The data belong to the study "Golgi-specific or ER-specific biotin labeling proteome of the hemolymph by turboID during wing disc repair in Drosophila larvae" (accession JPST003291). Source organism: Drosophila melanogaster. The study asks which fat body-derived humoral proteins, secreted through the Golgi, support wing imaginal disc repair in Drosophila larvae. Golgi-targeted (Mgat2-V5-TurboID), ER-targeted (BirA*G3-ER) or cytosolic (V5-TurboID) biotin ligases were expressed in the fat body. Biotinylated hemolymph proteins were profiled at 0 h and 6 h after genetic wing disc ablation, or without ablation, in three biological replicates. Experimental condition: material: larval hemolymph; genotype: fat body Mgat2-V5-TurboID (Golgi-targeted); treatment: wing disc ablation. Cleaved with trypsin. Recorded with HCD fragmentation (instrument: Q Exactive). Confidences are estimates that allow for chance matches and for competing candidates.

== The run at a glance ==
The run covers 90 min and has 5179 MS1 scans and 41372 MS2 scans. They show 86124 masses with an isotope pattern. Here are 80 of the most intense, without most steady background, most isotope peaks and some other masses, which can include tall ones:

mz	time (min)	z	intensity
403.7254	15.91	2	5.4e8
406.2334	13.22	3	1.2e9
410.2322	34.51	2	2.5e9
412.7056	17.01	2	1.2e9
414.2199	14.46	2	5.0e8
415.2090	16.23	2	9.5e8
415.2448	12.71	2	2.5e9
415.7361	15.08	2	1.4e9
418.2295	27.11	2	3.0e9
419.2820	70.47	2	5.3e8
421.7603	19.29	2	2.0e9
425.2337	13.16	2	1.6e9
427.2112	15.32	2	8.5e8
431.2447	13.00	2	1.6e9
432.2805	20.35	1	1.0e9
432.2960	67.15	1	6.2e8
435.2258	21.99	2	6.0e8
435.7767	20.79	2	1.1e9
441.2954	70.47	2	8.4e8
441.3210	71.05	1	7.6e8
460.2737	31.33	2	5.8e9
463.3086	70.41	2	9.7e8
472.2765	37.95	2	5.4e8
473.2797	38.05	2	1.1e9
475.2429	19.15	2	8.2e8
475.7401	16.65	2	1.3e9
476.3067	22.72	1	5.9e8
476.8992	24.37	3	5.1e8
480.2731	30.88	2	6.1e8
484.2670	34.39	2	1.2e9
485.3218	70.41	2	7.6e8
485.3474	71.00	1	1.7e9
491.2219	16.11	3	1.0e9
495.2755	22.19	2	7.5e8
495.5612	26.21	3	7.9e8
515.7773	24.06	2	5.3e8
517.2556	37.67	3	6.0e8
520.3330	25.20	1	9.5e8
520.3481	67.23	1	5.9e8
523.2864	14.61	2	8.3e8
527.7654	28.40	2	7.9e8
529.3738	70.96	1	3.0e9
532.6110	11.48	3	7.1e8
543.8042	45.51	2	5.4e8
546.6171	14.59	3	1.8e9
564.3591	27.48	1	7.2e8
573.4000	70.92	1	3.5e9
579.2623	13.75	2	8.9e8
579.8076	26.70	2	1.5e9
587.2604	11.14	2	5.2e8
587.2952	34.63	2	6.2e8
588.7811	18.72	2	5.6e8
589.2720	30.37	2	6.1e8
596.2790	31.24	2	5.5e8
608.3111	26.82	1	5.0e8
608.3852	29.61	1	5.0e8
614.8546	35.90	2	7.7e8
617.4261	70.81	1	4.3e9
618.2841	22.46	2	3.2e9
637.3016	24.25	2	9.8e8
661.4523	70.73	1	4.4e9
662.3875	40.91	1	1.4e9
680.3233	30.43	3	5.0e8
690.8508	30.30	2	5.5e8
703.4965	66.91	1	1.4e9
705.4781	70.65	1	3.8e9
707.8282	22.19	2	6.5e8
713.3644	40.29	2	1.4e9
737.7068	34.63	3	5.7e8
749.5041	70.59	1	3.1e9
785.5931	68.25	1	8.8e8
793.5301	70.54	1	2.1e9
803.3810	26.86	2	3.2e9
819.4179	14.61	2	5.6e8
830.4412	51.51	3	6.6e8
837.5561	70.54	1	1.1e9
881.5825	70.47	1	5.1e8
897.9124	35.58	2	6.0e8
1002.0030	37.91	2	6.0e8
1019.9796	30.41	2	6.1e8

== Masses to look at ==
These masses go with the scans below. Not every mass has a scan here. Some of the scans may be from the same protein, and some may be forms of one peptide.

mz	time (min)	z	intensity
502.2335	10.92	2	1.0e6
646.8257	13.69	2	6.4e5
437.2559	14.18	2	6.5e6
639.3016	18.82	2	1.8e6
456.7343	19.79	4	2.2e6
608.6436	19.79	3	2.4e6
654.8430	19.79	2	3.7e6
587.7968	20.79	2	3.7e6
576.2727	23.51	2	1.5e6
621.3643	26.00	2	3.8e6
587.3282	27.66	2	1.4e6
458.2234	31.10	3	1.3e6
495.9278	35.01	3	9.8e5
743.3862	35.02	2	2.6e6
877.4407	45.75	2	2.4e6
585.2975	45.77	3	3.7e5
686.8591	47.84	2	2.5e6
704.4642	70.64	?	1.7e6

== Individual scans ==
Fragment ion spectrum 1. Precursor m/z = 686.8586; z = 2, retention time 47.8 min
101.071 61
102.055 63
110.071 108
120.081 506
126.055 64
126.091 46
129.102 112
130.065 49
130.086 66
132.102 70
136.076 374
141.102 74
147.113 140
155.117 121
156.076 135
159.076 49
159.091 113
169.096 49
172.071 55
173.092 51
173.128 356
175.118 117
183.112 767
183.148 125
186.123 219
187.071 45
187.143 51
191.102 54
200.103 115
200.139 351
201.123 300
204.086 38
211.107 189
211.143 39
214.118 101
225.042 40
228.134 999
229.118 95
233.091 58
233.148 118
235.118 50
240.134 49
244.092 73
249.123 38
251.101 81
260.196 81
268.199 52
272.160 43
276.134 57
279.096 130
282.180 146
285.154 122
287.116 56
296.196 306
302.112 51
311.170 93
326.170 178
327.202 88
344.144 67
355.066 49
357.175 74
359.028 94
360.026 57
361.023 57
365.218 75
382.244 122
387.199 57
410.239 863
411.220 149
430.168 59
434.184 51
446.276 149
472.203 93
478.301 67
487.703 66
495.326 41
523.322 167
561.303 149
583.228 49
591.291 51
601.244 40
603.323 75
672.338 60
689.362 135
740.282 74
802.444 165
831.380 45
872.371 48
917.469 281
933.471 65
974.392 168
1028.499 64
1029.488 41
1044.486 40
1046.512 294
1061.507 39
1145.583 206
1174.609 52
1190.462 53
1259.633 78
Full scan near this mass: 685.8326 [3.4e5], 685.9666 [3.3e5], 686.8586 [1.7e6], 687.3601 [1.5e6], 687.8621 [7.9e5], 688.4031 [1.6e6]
Top hit: INVEDIQDWLK (0.99)
Protein: Tiggrin (Tig, Q9VMD9)
Peak labels: 101.071: immonium Q, 102.055: immonium E, 129.102: y1-H2O, 130.086: y1-NH3, 147.113: y1, 159.091: immonium W, 200.139: a2, 211.107: b2-NH3, 228.134: b2, 260.196: y2, 327.202: b3, 344.144: int. VED, 357.175: int. DIQ, 446.276: y3, 472.203: int. DIQD, 561.303: y4, 672.338: y5-NH3, 689.362: y5, 802.444: y6, 917.469: y7, 1028.499: y8-H2O, 1029.488: y8-NH3, 1046.512: y8, 1145.583: y9, 1259.633: y10

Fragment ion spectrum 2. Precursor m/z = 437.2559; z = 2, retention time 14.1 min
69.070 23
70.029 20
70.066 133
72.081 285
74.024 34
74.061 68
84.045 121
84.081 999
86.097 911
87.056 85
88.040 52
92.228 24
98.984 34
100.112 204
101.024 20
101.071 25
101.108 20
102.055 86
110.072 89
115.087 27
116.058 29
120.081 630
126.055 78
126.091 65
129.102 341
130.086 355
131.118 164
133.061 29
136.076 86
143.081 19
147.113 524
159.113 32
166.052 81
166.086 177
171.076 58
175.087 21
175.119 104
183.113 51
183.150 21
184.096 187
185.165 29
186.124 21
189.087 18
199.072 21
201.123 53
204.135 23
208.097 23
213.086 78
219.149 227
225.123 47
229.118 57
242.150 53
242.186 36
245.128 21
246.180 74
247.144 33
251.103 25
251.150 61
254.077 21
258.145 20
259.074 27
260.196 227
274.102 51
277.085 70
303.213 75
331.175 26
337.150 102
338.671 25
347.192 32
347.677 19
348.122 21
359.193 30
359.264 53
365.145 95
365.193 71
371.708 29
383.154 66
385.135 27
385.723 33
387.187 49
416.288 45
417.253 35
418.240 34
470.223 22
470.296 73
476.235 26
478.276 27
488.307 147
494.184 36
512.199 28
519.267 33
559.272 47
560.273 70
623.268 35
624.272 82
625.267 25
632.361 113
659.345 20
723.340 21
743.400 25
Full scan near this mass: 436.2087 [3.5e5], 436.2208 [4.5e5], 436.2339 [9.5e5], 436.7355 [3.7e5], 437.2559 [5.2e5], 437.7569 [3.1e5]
Top hit: QLSGEVIK (0.50); or LQSEGLVK (0.15)
Different peptides fit this precursor.
Peak labels for the leading candidate: 72.081: immonium V, 84.045: immonium E-H2O, 84.081: immonium K-NH3, 86.097: immonium L/I, 101.071: a1, 101.108: immonium K, 102.055: immonium E, 129.102: y1-H2O, 130.086: y1-NH3, 147.113: y1, 225.123: b2-NH3, 242.150: b2, 242.186: y2-H2O, 258.145: int. LSG, 260.196: y2, 274.102: int. SGE, 359.264: y3, 387.187: int. LSGE, 470.296: y4-H2O, 488.307: y4, 632.361: y6

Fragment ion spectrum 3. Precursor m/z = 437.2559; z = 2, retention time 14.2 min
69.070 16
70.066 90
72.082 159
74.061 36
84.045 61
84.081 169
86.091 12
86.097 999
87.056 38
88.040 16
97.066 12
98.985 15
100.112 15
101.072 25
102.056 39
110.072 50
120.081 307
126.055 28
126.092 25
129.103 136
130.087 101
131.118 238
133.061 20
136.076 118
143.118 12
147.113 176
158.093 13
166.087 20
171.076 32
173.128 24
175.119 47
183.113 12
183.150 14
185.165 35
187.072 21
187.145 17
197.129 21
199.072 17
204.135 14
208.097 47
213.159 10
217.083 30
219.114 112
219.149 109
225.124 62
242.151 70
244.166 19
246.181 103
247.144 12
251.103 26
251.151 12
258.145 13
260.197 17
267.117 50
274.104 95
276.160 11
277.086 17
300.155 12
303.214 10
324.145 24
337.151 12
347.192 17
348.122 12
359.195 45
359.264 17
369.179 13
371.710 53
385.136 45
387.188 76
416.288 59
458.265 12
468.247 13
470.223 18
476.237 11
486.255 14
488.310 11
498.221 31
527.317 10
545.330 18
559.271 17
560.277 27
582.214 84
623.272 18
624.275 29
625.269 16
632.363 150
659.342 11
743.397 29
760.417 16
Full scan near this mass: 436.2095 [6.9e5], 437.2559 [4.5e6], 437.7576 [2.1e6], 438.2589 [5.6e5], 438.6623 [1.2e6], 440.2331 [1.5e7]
Top hit: LQSEGLVK (0.99)
Protein: Tiggrin (Tig, Q9VMD9)
Peak labels: 72.082: immonium V, 84.045: immonium E-H2O, 84.081: immonium K-NH3, 86.097: immonium L/I, 101.072: immonium Q, 102.056: immonium E, 129.103: y1-H2O, 130.087: y1-NH3, 147.113: y1, 185.165: int. LV-CO, 187.072: int. EG, 199.072: int. SE-H2O, 213.159: int. LV, 217.083: int. SE, 225.124: b2-NH3, 242.151: b2, 246.181: y2, 274.104: int. SEG, 300.155: int. EGL, 359.264: y3, 371.710: y7-H2O(2+), 387.188: int. SEGL, 416.288: y4, 498.221: b5-NH3, 527.317: y5-H2O, 545.330: y5, 632.363: y6, 743.397: y7-NH3, 760.417: y7

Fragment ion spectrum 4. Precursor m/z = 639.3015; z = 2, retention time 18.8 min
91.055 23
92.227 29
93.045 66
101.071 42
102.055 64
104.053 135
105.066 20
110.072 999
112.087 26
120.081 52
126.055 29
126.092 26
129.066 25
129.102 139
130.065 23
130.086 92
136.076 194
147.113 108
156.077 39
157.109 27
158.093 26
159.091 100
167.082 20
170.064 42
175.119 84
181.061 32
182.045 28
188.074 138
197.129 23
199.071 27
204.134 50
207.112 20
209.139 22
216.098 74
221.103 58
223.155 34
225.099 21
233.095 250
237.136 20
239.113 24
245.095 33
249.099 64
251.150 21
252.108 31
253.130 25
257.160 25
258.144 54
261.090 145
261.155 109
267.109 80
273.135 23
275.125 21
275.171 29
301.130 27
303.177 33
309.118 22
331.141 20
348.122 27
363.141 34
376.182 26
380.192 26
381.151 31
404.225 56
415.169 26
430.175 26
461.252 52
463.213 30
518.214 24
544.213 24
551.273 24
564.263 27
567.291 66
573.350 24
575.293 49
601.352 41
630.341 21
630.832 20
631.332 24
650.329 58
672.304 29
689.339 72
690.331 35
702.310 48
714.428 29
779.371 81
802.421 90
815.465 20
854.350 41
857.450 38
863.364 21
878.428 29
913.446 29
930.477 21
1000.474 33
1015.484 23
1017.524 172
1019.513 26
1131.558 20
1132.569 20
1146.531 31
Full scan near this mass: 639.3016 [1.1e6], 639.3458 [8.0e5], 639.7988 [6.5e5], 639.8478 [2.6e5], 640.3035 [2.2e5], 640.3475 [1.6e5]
Top hit: MESQLNNWQK (0.99)
Protein: Tiggrin (Tig, Q9VMD9)
Peak labels: 101.071: immonium Q, 102.055: immonium E, 104.053: immonium M, 129.102: y1-H2O, 130.086: y1-NH3, 147.113: y1, 159.091: immonium W, 233.095: a2, 257.160: y2-H2O, 258.144: y2-NH3, 261.090: b2, 275.171: y2, 348.122: b3, 415.169: int. NNW, 461.252: y3, 575.293: y4, 672.304: y5-NH3, 689.339: y5, 802.421: y6, 913.446: y7-NH3, 930.477: y7
Probably mixed in: RYPALLTSDGGK [z=2] - 204.134: y2, 261.155: y3, 376.182: y4, 463.213: y5, 564.263: y6, 714.428: b6

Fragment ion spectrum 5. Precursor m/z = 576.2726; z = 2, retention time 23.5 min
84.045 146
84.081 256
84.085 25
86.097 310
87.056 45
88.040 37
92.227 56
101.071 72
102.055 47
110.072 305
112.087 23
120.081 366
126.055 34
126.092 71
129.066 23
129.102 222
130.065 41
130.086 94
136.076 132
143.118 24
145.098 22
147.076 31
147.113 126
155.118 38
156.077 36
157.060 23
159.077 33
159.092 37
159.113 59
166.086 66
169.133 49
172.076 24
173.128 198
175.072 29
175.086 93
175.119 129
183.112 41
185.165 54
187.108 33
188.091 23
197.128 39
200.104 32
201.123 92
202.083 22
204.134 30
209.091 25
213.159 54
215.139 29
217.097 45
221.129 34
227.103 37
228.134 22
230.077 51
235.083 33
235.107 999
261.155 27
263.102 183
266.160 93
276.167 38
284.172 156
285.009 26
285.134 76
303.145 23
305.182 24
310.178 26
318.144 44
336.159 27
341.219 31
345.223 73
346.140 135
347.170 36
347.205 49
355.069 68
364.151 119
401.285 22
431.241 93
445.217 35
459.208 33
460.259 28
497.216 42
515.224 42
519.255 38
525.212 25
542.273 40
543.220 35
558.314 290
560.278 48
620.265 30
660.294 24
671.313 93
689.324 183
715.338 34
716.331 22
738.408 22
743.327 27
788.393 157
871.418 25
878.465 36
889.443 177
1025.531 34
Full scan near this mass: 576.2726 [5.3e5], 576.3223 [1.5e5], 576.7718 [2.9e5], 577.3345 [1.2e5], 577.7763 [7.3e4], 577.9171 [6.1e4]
Top hit: DFTVEEFHK (0.99)
Protein: Tiggrin (Tig, Q9VMD9)
Peak labels: 84.045: immonium E-H2O, 84.081: immonium K-NH3, 88.040: a1, 102.055: immonium E, 110.072: immonium H, 120.081: immonium F, 129.102: y1-H2O, 130.086: y1-NH3, 147.113: y1, 173.128: int. TV-CO, 183.112: int. TV-H2O, 201.123: int. TV, 235.107: a2, 263.102: b2, 266.160: y2-H2O, 284.172: y2, 285.134: int. FH, 336.159: a3, 346.140: b3-H2O, 364.151: b3, 431.241: y3, 459.208: int. TVEE, 542.273: y4-H2O, 543.220: int. EEFH, 560.278: y4, 671.313: y5-H2O, 689.324: y5, 788.393: y6, 889.443: y7

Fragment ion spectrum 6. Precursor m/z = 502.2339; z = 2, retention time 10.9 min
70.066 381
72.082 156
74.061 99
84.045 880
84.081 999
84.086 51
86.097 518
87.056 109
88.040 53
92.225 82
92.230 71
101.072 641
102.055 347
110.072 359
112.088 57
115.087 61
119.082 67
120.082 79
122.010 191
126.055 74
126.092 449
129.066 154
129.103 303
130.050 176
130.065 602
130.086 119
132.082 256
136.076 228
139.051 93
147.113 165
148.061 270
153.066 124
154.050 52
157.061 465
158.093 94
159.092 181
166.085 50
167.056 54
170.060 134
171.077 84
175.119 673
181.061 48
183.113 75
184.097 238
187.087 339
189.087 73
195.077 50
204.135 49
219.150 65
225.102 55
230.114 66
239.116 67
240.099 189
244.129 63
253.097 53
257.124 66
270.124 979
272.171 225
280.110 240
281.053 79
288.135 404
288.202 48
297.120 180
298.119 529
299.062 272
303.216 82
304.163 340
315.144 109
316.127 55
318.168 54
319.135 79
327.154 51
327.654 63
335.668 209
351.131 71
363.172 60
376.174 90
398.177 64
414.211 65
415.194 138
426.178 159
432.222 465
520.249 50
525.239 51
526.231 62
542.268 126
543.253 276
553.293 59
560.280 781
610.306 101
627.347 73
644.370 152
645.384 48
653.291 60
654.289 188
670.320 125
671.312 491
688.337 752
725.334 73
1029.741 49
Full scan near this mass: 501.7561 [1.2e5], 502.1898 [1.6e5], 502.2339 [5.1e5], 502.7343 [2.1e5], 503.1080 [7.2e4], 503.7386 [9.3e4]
Top hit: EWQQQER (0.99)
Protein: Tiggrin (Tig, Q9VMD9)
Peak labels: 84.045: immonium E-H2O, 101.072: immonium Q, 102.055: a1, 112.088: immonium R-NH3, 158.093: y1-NH3, 159.092: immonium W, 175.119: y1, 288.135: a2, 298.119: b2-H2O, 304.163: y2, 316.127: b2, 335.668: y5-H2O(2+), 414.211: y3-H2O, 415.194: y3-NH3, 426.178: b3-H2O, 432.222: y3, 542.268: y4-H2O, 543.253: y4-NH3, 560.280: y4, 670.320: y5-H2O, 671.312: y5-NH3, 688.337: y5

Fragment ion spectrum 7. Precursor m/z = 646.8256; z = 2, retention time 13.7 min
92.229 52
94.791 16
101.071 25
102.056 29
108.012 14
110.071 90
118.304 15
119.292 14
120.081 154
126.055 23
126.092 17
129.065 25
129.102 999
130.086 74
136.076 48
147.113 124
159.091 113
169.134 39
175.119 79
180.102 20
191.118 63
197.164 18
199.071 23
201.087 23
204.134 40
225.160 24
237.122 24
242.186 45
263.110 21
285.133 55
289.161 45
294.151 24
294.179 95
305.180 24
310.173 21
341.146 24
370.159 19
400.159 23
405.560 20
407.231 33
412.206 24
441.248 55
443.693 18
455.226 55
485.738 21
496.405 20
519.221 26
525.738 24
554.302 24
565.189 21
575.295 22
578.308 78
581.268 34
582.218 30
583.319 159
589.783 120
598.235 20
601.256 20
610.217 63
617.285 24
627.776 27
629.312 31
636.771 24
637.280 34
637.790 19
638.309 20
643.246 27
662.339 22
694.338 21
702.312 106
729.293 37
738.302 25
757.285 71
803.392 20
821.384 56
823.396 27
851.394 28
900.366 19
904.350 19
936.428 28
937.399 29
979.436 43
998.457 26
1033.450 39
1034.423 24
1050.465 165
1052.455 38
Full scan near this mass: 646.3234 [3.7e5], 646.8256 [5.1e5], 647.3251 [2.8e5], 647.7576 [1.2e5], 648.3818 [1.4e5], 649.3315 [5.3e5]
Top hit: IKNDQDHFFK isolated at M+1 (0.99)
Protein: Tiggrin (Tig, Q9VMD9)
Peak labels: 101.071: immonium Q, 110.071: immonium H, 120.081: immonium F, 129.102: y1-H2O, 130.086: y1-NH3, 147.113: y1, 225.160: b2-NH3, 242.186: b2, 294.179: y2, 400.159: int. DHF, 441.248: y3, 525.738: y8(2+), 578.308: y4, 581.268: y9-NH3(2+), 589.783: y9(2+), 803.392: y6-H2O, 821.384: y6, 851.394: b7, 936.428: y7, 998.457: b8, 1033.450: y8-NH3, 1050.465: y8

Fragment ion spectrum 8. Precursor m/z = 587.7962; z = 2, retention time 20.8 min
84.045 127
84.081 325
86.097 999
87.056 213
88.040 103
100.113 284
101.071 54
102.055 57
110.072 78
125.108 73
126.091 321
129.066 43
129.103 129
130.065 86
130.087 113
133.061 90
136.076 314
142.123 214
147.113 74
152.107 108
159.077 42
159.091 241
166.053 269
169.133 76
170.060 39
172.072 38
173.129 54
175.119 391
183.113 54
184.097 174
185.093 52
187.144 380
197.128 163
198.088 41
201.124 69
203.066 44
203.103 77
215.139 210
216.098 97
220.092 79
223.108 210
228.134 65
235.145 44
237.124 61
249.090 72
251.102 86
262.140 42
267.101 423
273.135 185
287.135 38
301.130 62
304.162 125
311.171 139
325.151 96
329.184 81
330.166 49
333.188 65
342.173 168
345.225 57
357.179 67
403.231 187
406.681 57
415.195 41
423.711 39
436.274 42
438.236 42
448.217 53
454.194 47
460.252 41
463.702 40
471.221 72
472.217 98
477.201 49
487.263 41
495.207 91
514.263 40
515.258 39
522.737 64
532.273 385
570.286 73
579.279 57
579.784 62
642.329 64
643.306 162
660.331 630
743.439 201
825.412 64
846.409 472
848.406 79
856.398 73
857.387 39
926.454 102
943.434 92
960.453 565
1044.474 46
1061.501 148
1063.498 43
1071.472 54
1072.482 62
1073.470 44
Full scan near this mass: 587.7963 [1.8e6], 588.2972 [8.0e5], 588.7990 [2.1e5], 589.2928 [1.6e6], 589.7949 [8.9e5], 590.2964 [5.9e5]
Top hit: LTNWQEVER (0.99)
Protein: Tiggrin (Tig, Q9VMD9)
Peak labels: 84.045: immonium E-H2O, 86.097: immonium L/I, 87.056: immonium N, 101.071: immonium Q, 102.055: immonium E, 159.091: immonium W, 175.119: y1, 187.144: a2, 197.128: b2-H2O, 198.088: int. TN-H2O, 215.139: b2, 216.098: int. TN, 273.135: int. NW-CO, 287.135: y2-NH3, 301.130: int. NW, 304.162: y2, 311.171: b3-H2O, 329.184: b3, 357.179: int. QEV, 403.231: y3, 415.195: y6-NH3(2+), 423.711: y6(2+), 472.217: y7-NH3(2+), 514.263: y4-H2O, 515.258: b4, 522.737: y8-NH3(2+), 532.273: y4, 579.279: prec-NH3(2+), 579.784: prec-NH3(2+)+i, 643.306: y5-NH3, 660.331: y5, 846.409: y6, 943.434: y7-NH3, 960.453: y7, 1044.474: y8-NH3, 1061.501: y8

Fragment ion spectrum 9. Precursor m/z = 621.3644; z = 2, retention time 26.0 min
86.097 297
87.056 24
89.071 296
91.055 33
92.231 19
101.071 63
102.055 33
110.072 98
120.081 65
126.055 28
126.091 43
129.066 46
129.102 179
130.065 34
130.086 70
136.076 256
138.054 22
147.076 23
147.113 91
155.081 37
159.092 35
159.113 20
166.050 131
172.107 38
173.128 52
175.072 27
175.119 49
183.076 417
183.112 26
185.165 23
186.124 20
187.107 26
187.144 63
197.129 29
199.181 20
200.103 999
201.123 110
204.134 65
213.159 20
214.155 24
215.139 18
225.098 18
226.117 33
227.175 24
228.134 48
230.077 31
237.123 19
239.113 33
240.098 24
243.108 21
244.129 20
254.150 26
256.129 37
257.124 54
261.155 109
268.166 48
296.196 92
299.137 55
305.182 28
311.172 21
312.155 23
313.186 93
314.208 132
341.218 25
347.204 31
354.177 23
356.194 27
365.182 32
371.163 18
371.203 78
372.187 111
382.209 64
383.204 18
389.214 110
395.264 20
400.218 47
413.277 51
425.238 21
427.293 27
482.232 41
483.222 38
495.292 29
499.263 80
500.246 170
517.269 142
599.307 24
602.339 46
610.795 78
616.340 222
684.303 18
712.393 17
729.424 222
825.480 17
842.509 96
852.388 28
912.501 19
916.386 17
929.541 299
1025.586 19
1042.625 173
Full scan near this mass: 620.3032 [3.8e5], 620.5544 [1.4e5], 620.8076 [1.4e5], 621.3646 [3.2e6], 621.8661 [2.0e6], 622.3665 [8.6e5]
Top hit: AQISLLVQQNK (0.99)
Protein: Tiggrin (Tig, Q9VMD9)
Peak labels: 86.097: immonium L/I, 87.056: immonium N, 101.071: immonium Q, 129.102: y1-H2O, 130.086: y1-NH3, 147.113: y1, 172.107: a2, 173.128: int. IS-CO, 183.076: b2-NH3, 183.112: int. IS-H2O, 185.165: int. LV-CO, 199.181: int. LL-CO, 200.103: b2, 201.123: int. IS, 213.159: int. LV, 227.175: int. LL, 228.134: int. VQ, 243.108: int. QN, 244.129: y2-NH3, 257.124: int. QQ, 261.155: y2, 296.196: int. ISL-H2O, 313.186: b3, 314.208: int. ISL, 341.218: int. LVQ, 356.194: int. VQQ, 371.203: y3-H2O, 372.187: y3-NH3, 382.209: b4-H2O, 389.214: y3, 400.218: b4, 413.277: int. SLLV, 427.293: int. ISLL, 495.292: b5-H2O, 499.263: y4-H2O, 500.246: y4-NH3, 517.269: y4, 616.340: y5, 712.393: y6-NH3, 729.424: y6, 825.480: y7-NH3, 842.509: y7, 929.541: y8, 1042.625: y9

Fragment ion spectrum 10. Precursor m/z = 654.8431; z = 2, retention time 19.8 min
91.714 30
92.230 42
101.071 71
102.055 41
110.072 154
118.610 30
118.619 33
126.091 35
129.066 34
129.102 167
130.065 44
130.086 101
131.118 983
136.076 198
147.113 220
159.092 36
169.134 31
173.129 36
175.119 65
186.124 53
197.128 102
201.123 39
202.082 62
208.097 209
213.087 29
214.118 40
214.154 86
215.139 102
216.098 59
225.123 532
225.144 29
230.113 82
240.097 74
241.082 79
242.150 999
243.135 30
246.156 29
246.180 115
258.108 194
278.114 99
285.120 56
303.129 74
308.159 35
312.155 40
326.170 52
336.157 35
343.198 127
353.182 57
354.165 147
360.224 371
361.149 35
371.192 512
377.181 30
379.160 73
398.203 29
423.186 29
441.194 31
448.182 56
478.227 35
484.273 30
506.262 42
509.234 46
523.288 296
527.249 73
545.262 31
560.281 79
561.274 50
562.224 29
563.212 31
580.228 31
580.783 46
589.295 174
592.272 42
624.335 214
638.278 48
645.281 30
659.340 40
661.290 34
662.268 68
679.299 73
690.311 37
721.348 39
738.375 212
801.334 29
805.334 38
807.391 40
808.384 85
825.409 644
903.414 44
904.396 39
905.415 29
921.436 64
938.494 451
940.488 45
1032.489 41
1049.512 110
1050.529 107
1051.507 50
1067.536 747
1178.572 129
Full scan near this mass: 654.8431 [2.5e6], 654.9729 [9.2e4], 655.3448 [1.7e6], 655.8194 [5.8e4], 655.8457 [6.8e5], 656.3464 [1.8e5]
Top hit: LQELSNTYNVK (0.99)
Protein: Tiggrin (Tig, Q9VMD9)
Peak labels: 101.071: immonium Q, 102.055: immonium E, 129.102: y1-H2O, 130.086: y1-NH3, 136.076: immonium Y, 147.113: y1, 173.129: int. LS-CO, 186.124: int. NV-CO, 201.123: int. LS, 202.082: int. SN, 214.118: int. NV, 214.154: a2, 215.139: int. EL-CO, 216.098: int. NT, 225.123: b2-NH3, 230.113: int. QE-CO, 240.097: int. QE-H2O, 242.150: b2, 243.135: int. EL, 246.180: y2, 258.108: int. QE, 278.114: int. YN, 285.120: int. SNT-H2O, 303.129: int. SNT, 343.198: a3, 353.182: b3-H2O, 354.165: b3-NH3, 360.224: y3, 361.149: int. NTY-H2O, 371.192: b3, 377.181: int. YNV, 379.160: int. NTY, 478.227: int. TYNV, 484.273: b4, 506.262: y4-NH3, 523.288: y4, 589.295: y10-H2O(2+), 624.335: y5, 721.348: y6-NH3, 738.375: y6, 807.391: y7-H2O, 808.384: y7-NH3, 825.409: y7, 938.494: y8, 1067.536: y9, 1178.572: y10-NH3

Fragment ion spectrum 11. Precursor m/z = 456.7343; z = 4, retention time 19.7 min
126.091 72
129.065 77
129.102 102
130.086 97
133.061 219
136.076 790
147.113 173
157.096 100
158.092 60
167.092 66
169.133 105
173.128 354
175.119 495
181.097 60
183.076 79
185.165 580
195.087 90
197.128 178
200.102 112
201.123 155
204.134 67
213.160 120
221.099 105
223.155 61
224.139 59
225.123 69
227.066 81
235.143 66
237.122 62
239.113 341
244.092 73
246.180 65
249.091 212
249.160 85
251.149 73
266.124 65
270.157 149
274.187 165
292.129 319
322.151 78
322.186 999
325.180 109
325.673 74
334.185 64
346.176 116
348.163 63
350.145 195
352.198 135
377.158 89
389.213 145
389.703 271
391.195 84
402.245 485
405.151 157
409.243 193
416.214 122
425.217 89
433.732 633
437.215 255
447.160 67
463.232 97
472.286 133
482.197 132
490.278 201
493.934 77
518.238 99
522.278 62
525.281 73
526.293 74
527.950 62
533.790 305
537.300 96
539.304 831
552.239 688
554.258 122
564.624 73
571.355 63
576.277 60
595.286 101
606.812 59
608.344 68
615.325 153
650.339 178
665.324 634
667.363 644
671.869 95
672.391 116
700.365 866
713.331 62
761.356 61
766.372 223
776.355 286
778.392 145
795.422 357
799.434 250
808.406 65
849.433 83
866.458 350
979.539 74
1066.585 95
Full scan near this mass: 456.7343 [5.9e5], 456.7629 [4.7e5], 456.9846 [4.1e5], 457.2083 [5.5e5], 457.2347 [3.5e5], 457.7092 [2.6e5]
Top hit: DQTHLYSLAQQHQVR (0.99)
Protein: Tiggrin (Tig, Q9VMD9)
Peak labels: 136.076: immonium Y, 158.092: y1-NH3, 175.119: y1, 227.066: b2-NH3, 244.092: b2, 270.157: y4(2+), 274.187: y2, 325.673: y5-NH3(2+), 334.185: y5(2+), 352.198: int. THL, 389.703: y6-NH3(2+), 402.245: y3, 425.217: y7-NH3(2+), 433.732: y7(2+), 482.197: b4, 490.278: y8(2+), 493.934: y12(3+), 522.278: y4-NH3, 525.281: y9-NH3(2+), 533.790: y9(2+), 539.304: y4, 595.286: b5, 606.812: y10-NH3(2+), 615.325: y10(2+), 650.339: y5-NH3, 667.363: y5, 671.869: y11(2+), 778.392: y6-NH3, 795.422: y6, 849.433: y7-NH3, 866.458: y7, 979.539: y8, 1066.585: y9

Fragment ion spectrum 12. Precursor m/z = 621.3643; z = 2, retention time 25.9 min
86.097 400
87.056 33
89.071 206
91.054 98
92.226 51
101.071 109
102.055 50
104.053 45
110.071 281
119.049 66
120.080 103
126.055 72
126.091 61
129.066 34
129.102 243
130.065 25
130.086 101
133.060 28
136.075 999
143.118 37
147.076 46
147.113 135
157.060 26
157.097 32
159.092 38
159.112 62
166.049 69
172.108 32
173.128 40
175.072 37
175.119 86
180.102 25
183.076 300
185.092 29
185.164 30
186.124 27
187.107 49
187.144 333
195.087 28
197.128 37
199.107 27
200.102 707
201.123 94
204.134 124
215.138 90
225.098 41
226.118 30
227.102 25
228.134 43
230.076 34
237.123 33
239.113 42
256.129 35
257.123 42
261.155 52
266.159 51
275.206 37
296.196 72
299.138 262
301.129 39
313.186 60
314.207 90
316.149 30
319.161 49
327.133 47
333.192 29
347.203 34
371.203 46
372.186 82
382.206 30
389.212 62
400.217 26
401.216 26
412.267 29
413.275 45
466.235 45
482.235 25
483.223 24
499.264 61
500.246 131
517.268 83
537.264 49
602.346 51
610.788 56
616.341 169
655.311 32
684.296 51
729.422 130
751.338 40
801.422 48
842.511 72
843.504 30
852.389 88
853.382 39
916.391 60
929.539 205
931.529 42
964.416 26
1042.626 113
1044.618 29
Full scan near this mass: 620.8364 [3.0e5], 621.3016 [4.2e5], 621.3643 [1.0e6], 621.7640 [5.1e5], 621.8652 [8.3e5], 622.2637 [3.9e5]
Same precursor as scan 9 and at about the same time. Recurring here: scan 9's y2, y3, y4, y5, y6, y7, y8 and y9.
Top hit: AQISLLVQQNK (0.99)
Protein: Tiggrin (Tig, Q9VMD9)
Peak labels: 86.097: immonium L/I, 87.056: immonium N, 101.071: immonium Q, 129.102: y1-H2O, 130.086: y1-NH3, 147.113: y1, 172.108: a2, 183.076: b2-NH3, 200.102: b2, 261.155: y2, 296.196: int. ISL-H2O, 313.186: b3, 314.207: int. ISL, 371.203: y3-H2O, 372.186: y3-NH3, 382.206: b4-H2O, 389.212: y3, 400.217: b4, 413.275: int. SLLV, 499.264: y4-H2O, 500.246: y4-NH3, 517.268: y4, 616.341: y5, 729.422: y6, 842.511: y7, 929.539: y8, 1042.626: y9

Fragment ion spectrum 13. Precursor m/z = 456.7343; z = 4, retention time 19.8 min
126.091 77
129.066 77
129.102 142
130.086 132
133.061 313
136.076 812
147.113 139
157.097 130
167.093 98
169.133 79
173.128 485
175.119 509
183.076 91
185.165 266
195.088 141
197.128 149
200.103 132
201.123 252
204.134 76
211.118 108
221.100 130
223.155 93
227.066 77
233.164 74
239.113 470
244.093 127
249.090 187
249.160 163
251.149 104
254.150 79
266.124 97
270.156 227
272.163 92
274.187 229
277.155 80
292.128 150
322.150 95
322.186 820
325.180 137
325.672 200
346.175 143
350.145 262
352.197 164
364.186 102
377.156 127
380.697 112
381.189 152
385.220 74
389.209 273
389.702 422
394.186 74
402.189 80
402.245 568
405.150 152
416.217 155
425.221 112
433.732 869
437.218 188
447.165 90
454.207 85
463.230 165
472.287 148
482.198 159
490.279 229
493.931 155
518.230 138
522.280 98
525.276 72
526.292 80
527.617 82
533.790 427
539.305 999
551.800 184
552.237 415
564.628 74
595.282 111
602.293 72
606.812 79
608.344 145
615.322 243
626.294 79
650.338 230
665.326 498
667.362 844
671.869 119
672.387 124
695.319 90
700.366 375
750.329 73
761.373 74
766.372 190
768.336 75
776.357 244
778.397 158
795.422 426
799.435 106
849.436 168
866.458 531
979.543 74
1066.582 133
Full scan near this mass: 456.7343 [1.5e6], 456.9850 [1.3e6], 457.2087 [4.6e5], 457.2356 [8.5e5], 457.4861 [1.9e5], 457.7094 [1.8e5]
The same precursor as scan 11 and at about the same time. Recurring here: that scan's y7(2+), y8, y8(2+), y9, y9(2+), y10(2+), y11(2+) and y12(3+).
Top hit: DQTHLYSLAQQHQVR (0.99)
Protein: Tiggrin (Tig, Q9VMD9)
Peak labels: 136.076: immonium Y, 173.128: int. SL-CO, 175.119: y1, 200.103: int. AQ, 201.123: int. SL, 211.118: int. TH-CO, 223.155: int. HL-CO, 227.066: b2-NH3, 239.113: int. TH, 244.093: b2, 249.160: int. LY-CO, 251.149: int. HL, 254.150: int. SLA-H2O, 266.124: int. QH, 270.156: y4(2+), 272.163: int. SLA, 274.187: y2, 277.155: int. LY, 325.672: y5-NH3(2+), 346.175: int. LYS-H2O, 352.197: int. THL, 364.186: int. LYS, 385.220: y3-NH3, 389.702: y6-NH3(2+), 394.186: int. QQH, 402.245: y3, 425.221: y7-NH3(2+), 433.732: y7(2+), 454.207: a4, 482.198: b4, 490.279: y8(2+), 493.931: y12(3+), 522.280: y4-NH3, 525.276: y9-NH3(2+), 527.617: y13(3+), 533.790: y9(2+), 539.305: y4, 595.282: b5, 606.812: y10-NH3(2+), 615.322: y10(2+), 650.338: y5-NH3, 667.362: y5, 671.869: y11(2+), 778.397: y6-NH3, 795.422: y6, 849.436: y7-NH3, 866.458: y7, 979.543: y8, 1066.582: y9

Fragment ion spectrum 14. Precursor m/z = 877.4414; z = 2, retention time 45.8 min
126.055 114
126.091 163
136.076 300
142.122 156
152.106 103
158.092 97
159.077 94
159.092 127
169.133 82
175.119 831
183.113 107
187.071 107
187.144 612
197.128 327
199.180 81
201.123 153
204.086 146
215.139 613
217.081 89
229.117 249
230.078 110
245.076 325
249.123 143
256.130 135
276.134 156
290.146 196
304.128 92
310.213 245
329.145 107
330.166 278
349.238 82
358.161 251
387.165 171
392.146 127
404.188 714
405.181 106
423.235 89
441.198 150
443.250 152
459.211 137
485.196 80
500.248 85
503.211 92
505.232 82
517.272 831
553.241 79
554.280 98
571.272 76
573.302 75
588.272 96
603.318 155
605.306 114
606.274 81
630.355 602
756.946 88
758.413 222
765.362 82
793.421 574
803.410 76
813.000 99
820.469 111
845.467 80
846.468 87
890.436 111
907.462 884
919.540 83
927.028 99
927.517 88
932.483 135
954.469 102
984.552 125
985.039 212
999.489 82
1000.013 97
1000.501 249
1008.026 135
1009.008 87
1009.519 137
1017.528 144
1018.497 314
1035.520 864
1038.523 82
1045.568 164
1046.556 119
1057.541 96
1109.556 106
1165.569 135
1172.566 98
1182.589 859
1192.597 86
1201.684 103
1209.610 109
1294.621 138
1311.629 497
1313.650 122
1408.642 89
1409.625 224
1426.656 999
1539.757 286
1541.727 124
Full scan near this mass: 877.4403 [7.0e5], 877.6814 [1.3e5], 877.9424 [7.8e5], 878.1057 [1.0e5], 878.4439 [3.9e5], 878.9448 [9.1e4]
Top hit: LTIDEFQNYIINDR (0.99)
Protein: Tiggrin (Tig, Q9VMD9)
Peak labels: 136.076: immonium Y, 158.092: y1-NH3, 175.119: y1, 187.144: a2, 197.128: b2-H2O, 201.123: int. ID-CO, 215.139: b2, 217.081: int. DE-CO, 229.117: int. ID, 230.078: int. ND, 245.076: int. DE, 276.134: int. FQ, 290.146: y2, 310.213: b3-H2O, 330.166: int. TID, 358.161: int. IDE, 387.165: y3-NH3, 392.146: int. DEF, 404.188: y3, 443.250: b4, 459.211: int. TIDE, 500.248: y4-NH3, 505.232: int. IDEF, 517.272: y4, 553.241: int. FQNY, 554.280: b5-H2O, 630.355: y5, 793.421: y6, 890.436: y7-NH3, 907.462: y7, 1018.497: y8-NH3, 1035.520: y8, 1165.569: y9-NH3, 1182.589: y9, 1311.629: y10, 1408.642: y11-H2O, 1409.625: y11-NH3, 1426.656: y11

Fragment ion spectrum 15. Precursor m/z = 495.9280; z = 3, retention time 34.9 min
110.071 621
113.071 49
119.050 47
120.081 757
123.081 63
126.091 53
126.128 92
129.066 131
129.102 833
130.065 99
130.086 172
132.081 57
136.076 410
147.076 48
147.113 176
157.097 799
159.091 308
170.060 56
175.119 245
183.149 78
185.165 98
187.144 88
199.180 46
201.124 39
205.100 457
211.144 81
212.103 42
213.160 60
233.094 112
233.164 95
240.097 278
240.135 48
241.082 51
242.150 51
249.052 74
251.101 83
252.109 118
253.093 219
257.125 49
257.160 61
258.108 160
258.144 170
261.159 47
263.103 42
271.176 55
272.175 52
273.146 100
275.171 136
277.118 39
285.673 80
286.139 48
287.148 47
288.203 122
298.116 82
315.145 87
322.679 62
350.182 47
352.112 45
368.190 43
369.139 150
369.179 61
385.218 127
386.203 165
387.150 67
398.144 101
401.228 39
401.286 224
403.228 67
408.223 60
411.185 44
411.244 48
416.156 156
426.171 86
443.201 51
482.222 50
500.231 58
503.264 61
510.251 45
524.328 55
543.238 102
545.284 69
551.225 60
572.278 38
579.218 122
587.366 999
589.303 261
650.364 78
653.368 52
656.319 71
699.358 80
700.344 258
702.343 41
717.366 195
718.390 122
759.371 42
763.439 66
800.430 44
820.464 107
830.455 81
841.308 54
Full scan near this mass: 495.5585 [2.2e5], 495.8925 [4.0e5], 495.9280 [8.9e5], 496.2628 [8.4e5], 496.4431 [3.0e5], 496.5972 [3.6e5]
Top hit: GVEQELIQWQQK (0.99)
Protein: Tiggrin (Tig, Q9VMD9)
Peak labels: 129.102: a2, 130.086: y1-NH3, 147.113: y1, 157.097: b2, 159.091: immonium W, 257.160: y2-H2O, 258.144: a3, 275.171: y2, 286.139: b3, 369.139: int. EQE-H2O, 385.218: y3-H2O, 386.203: y3-NH3, 387.150: int. EQE, 403.228: y3, 443.201: int. QWQ, 500.231: int. EQEL, 543.238: b5, 572.278: y4-NH3, 589.303: y4, 656.319: b6, 700.344: y5-NH3, 717.366: y5, 830.455: y6

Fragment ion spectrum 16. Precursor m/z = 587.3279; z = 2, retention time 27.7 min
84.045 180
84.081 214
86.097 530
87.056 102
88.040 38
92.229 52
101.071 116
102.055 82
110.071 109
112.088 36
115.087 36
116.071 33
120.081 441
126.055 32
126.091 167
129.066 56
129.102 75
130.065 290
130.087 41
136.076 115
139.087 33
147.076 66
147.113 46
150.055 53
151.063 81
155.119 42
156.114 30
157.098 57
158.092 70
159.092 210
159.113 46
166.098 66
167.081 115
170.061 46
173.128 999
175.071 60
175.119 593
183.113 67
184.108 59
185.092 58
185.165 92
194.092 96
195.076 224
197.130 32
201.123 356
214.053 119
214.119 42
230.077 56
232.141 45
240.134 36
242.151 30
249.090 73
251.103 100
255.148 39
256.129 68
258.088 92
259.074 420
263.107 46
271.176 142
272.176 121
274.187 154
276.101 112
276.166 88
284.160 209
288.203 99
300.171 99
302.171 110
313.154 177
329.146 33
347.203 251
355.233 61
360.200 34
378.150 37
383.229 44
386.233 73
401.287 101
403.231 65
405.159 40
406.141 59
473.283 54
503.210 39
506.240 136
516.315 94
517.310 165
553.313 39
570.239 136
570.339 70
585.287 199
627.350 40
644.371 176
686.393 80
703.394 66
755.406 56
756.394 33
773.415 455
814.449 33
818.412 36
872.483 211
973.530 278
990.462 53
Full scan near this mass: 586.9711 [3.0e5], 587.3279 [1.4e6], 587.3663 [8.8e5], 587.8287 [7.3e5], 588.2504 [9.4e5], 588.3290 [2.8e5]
Top hit: SLTVEQLEVR (0.99)
Protein: Tiggrin (Tig, Q9VMD9)
Peak labels: 84.045: immonium E-H2O, 86.097: immonium L/I, 101.071: immonium Q, 102.055: immonium E, 112.088: immonium R-NH3, 158.092: y1-NH3, 173.128: a2, 175.119: y1, 183.113: b2-H2O, 201.123: b2, 274.187: y2, 284.160: b3-H2O, 302.171: b3, 383.229: b4-H2O, 403.231: y3, 516.315: y4, 627.350: y5-NH3, 644.371: y5, 755.406: y6-H2O, 756.394: y6-NH3, 773.415: y6, 872.483: y7, 973.530: y8

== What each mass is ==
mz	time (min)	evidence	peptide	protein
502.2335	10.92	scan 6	EWQQQER	Tig
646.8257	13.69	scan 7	IKNDQDHFFK isolated at M+1	Tig
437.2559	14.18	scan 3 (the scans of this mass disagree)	LQSEGLVK	Tig
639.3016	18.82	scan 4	MESQLNNWQK	Tig
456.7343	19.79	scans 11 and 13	DQTHLYSLAQQHQVR	Tig
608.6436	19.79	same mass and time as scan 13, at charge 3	DQTHLYSLAQQHQVR	Tig
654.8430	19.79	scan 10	LQELSNTYNVK	Tig
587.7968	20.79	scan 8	LTNWQEVER	Tig
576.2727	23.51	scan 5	DFTVEEFHK	Tig
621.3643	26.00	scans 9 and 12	AQISLLVQQNK	Tig
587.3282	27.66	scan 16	SLTVEQLEVR	Tig
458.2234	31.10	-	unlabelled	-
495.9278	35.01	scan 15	GVEQELIQWQQK	Tig
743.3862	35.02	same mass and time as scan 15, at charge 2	GVEQELIQWQQK	Tig
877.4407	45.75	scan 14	LTIDEFQNYIINDR	Tig
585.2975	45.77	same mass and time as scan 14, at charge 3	LTIDEFQNYIINDR	Tig
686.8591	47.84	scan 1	INVEDIQDWLK	Tig
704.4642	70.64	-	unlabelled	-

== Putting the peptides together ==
- Scans 1, 3, 4, 5, 6, 7, 8, 9, 10, 11, 12, 13, 14, 15 and 16: 13 peptides of Tiggrin (Tig, Q9VMD9). These scans cover residues 654-667, 703-714, 727-746, 753-763, 769-776, 782-799, 816-826, 849-858, 885-899, 944-952 and 998-1006 of its 2188 residues.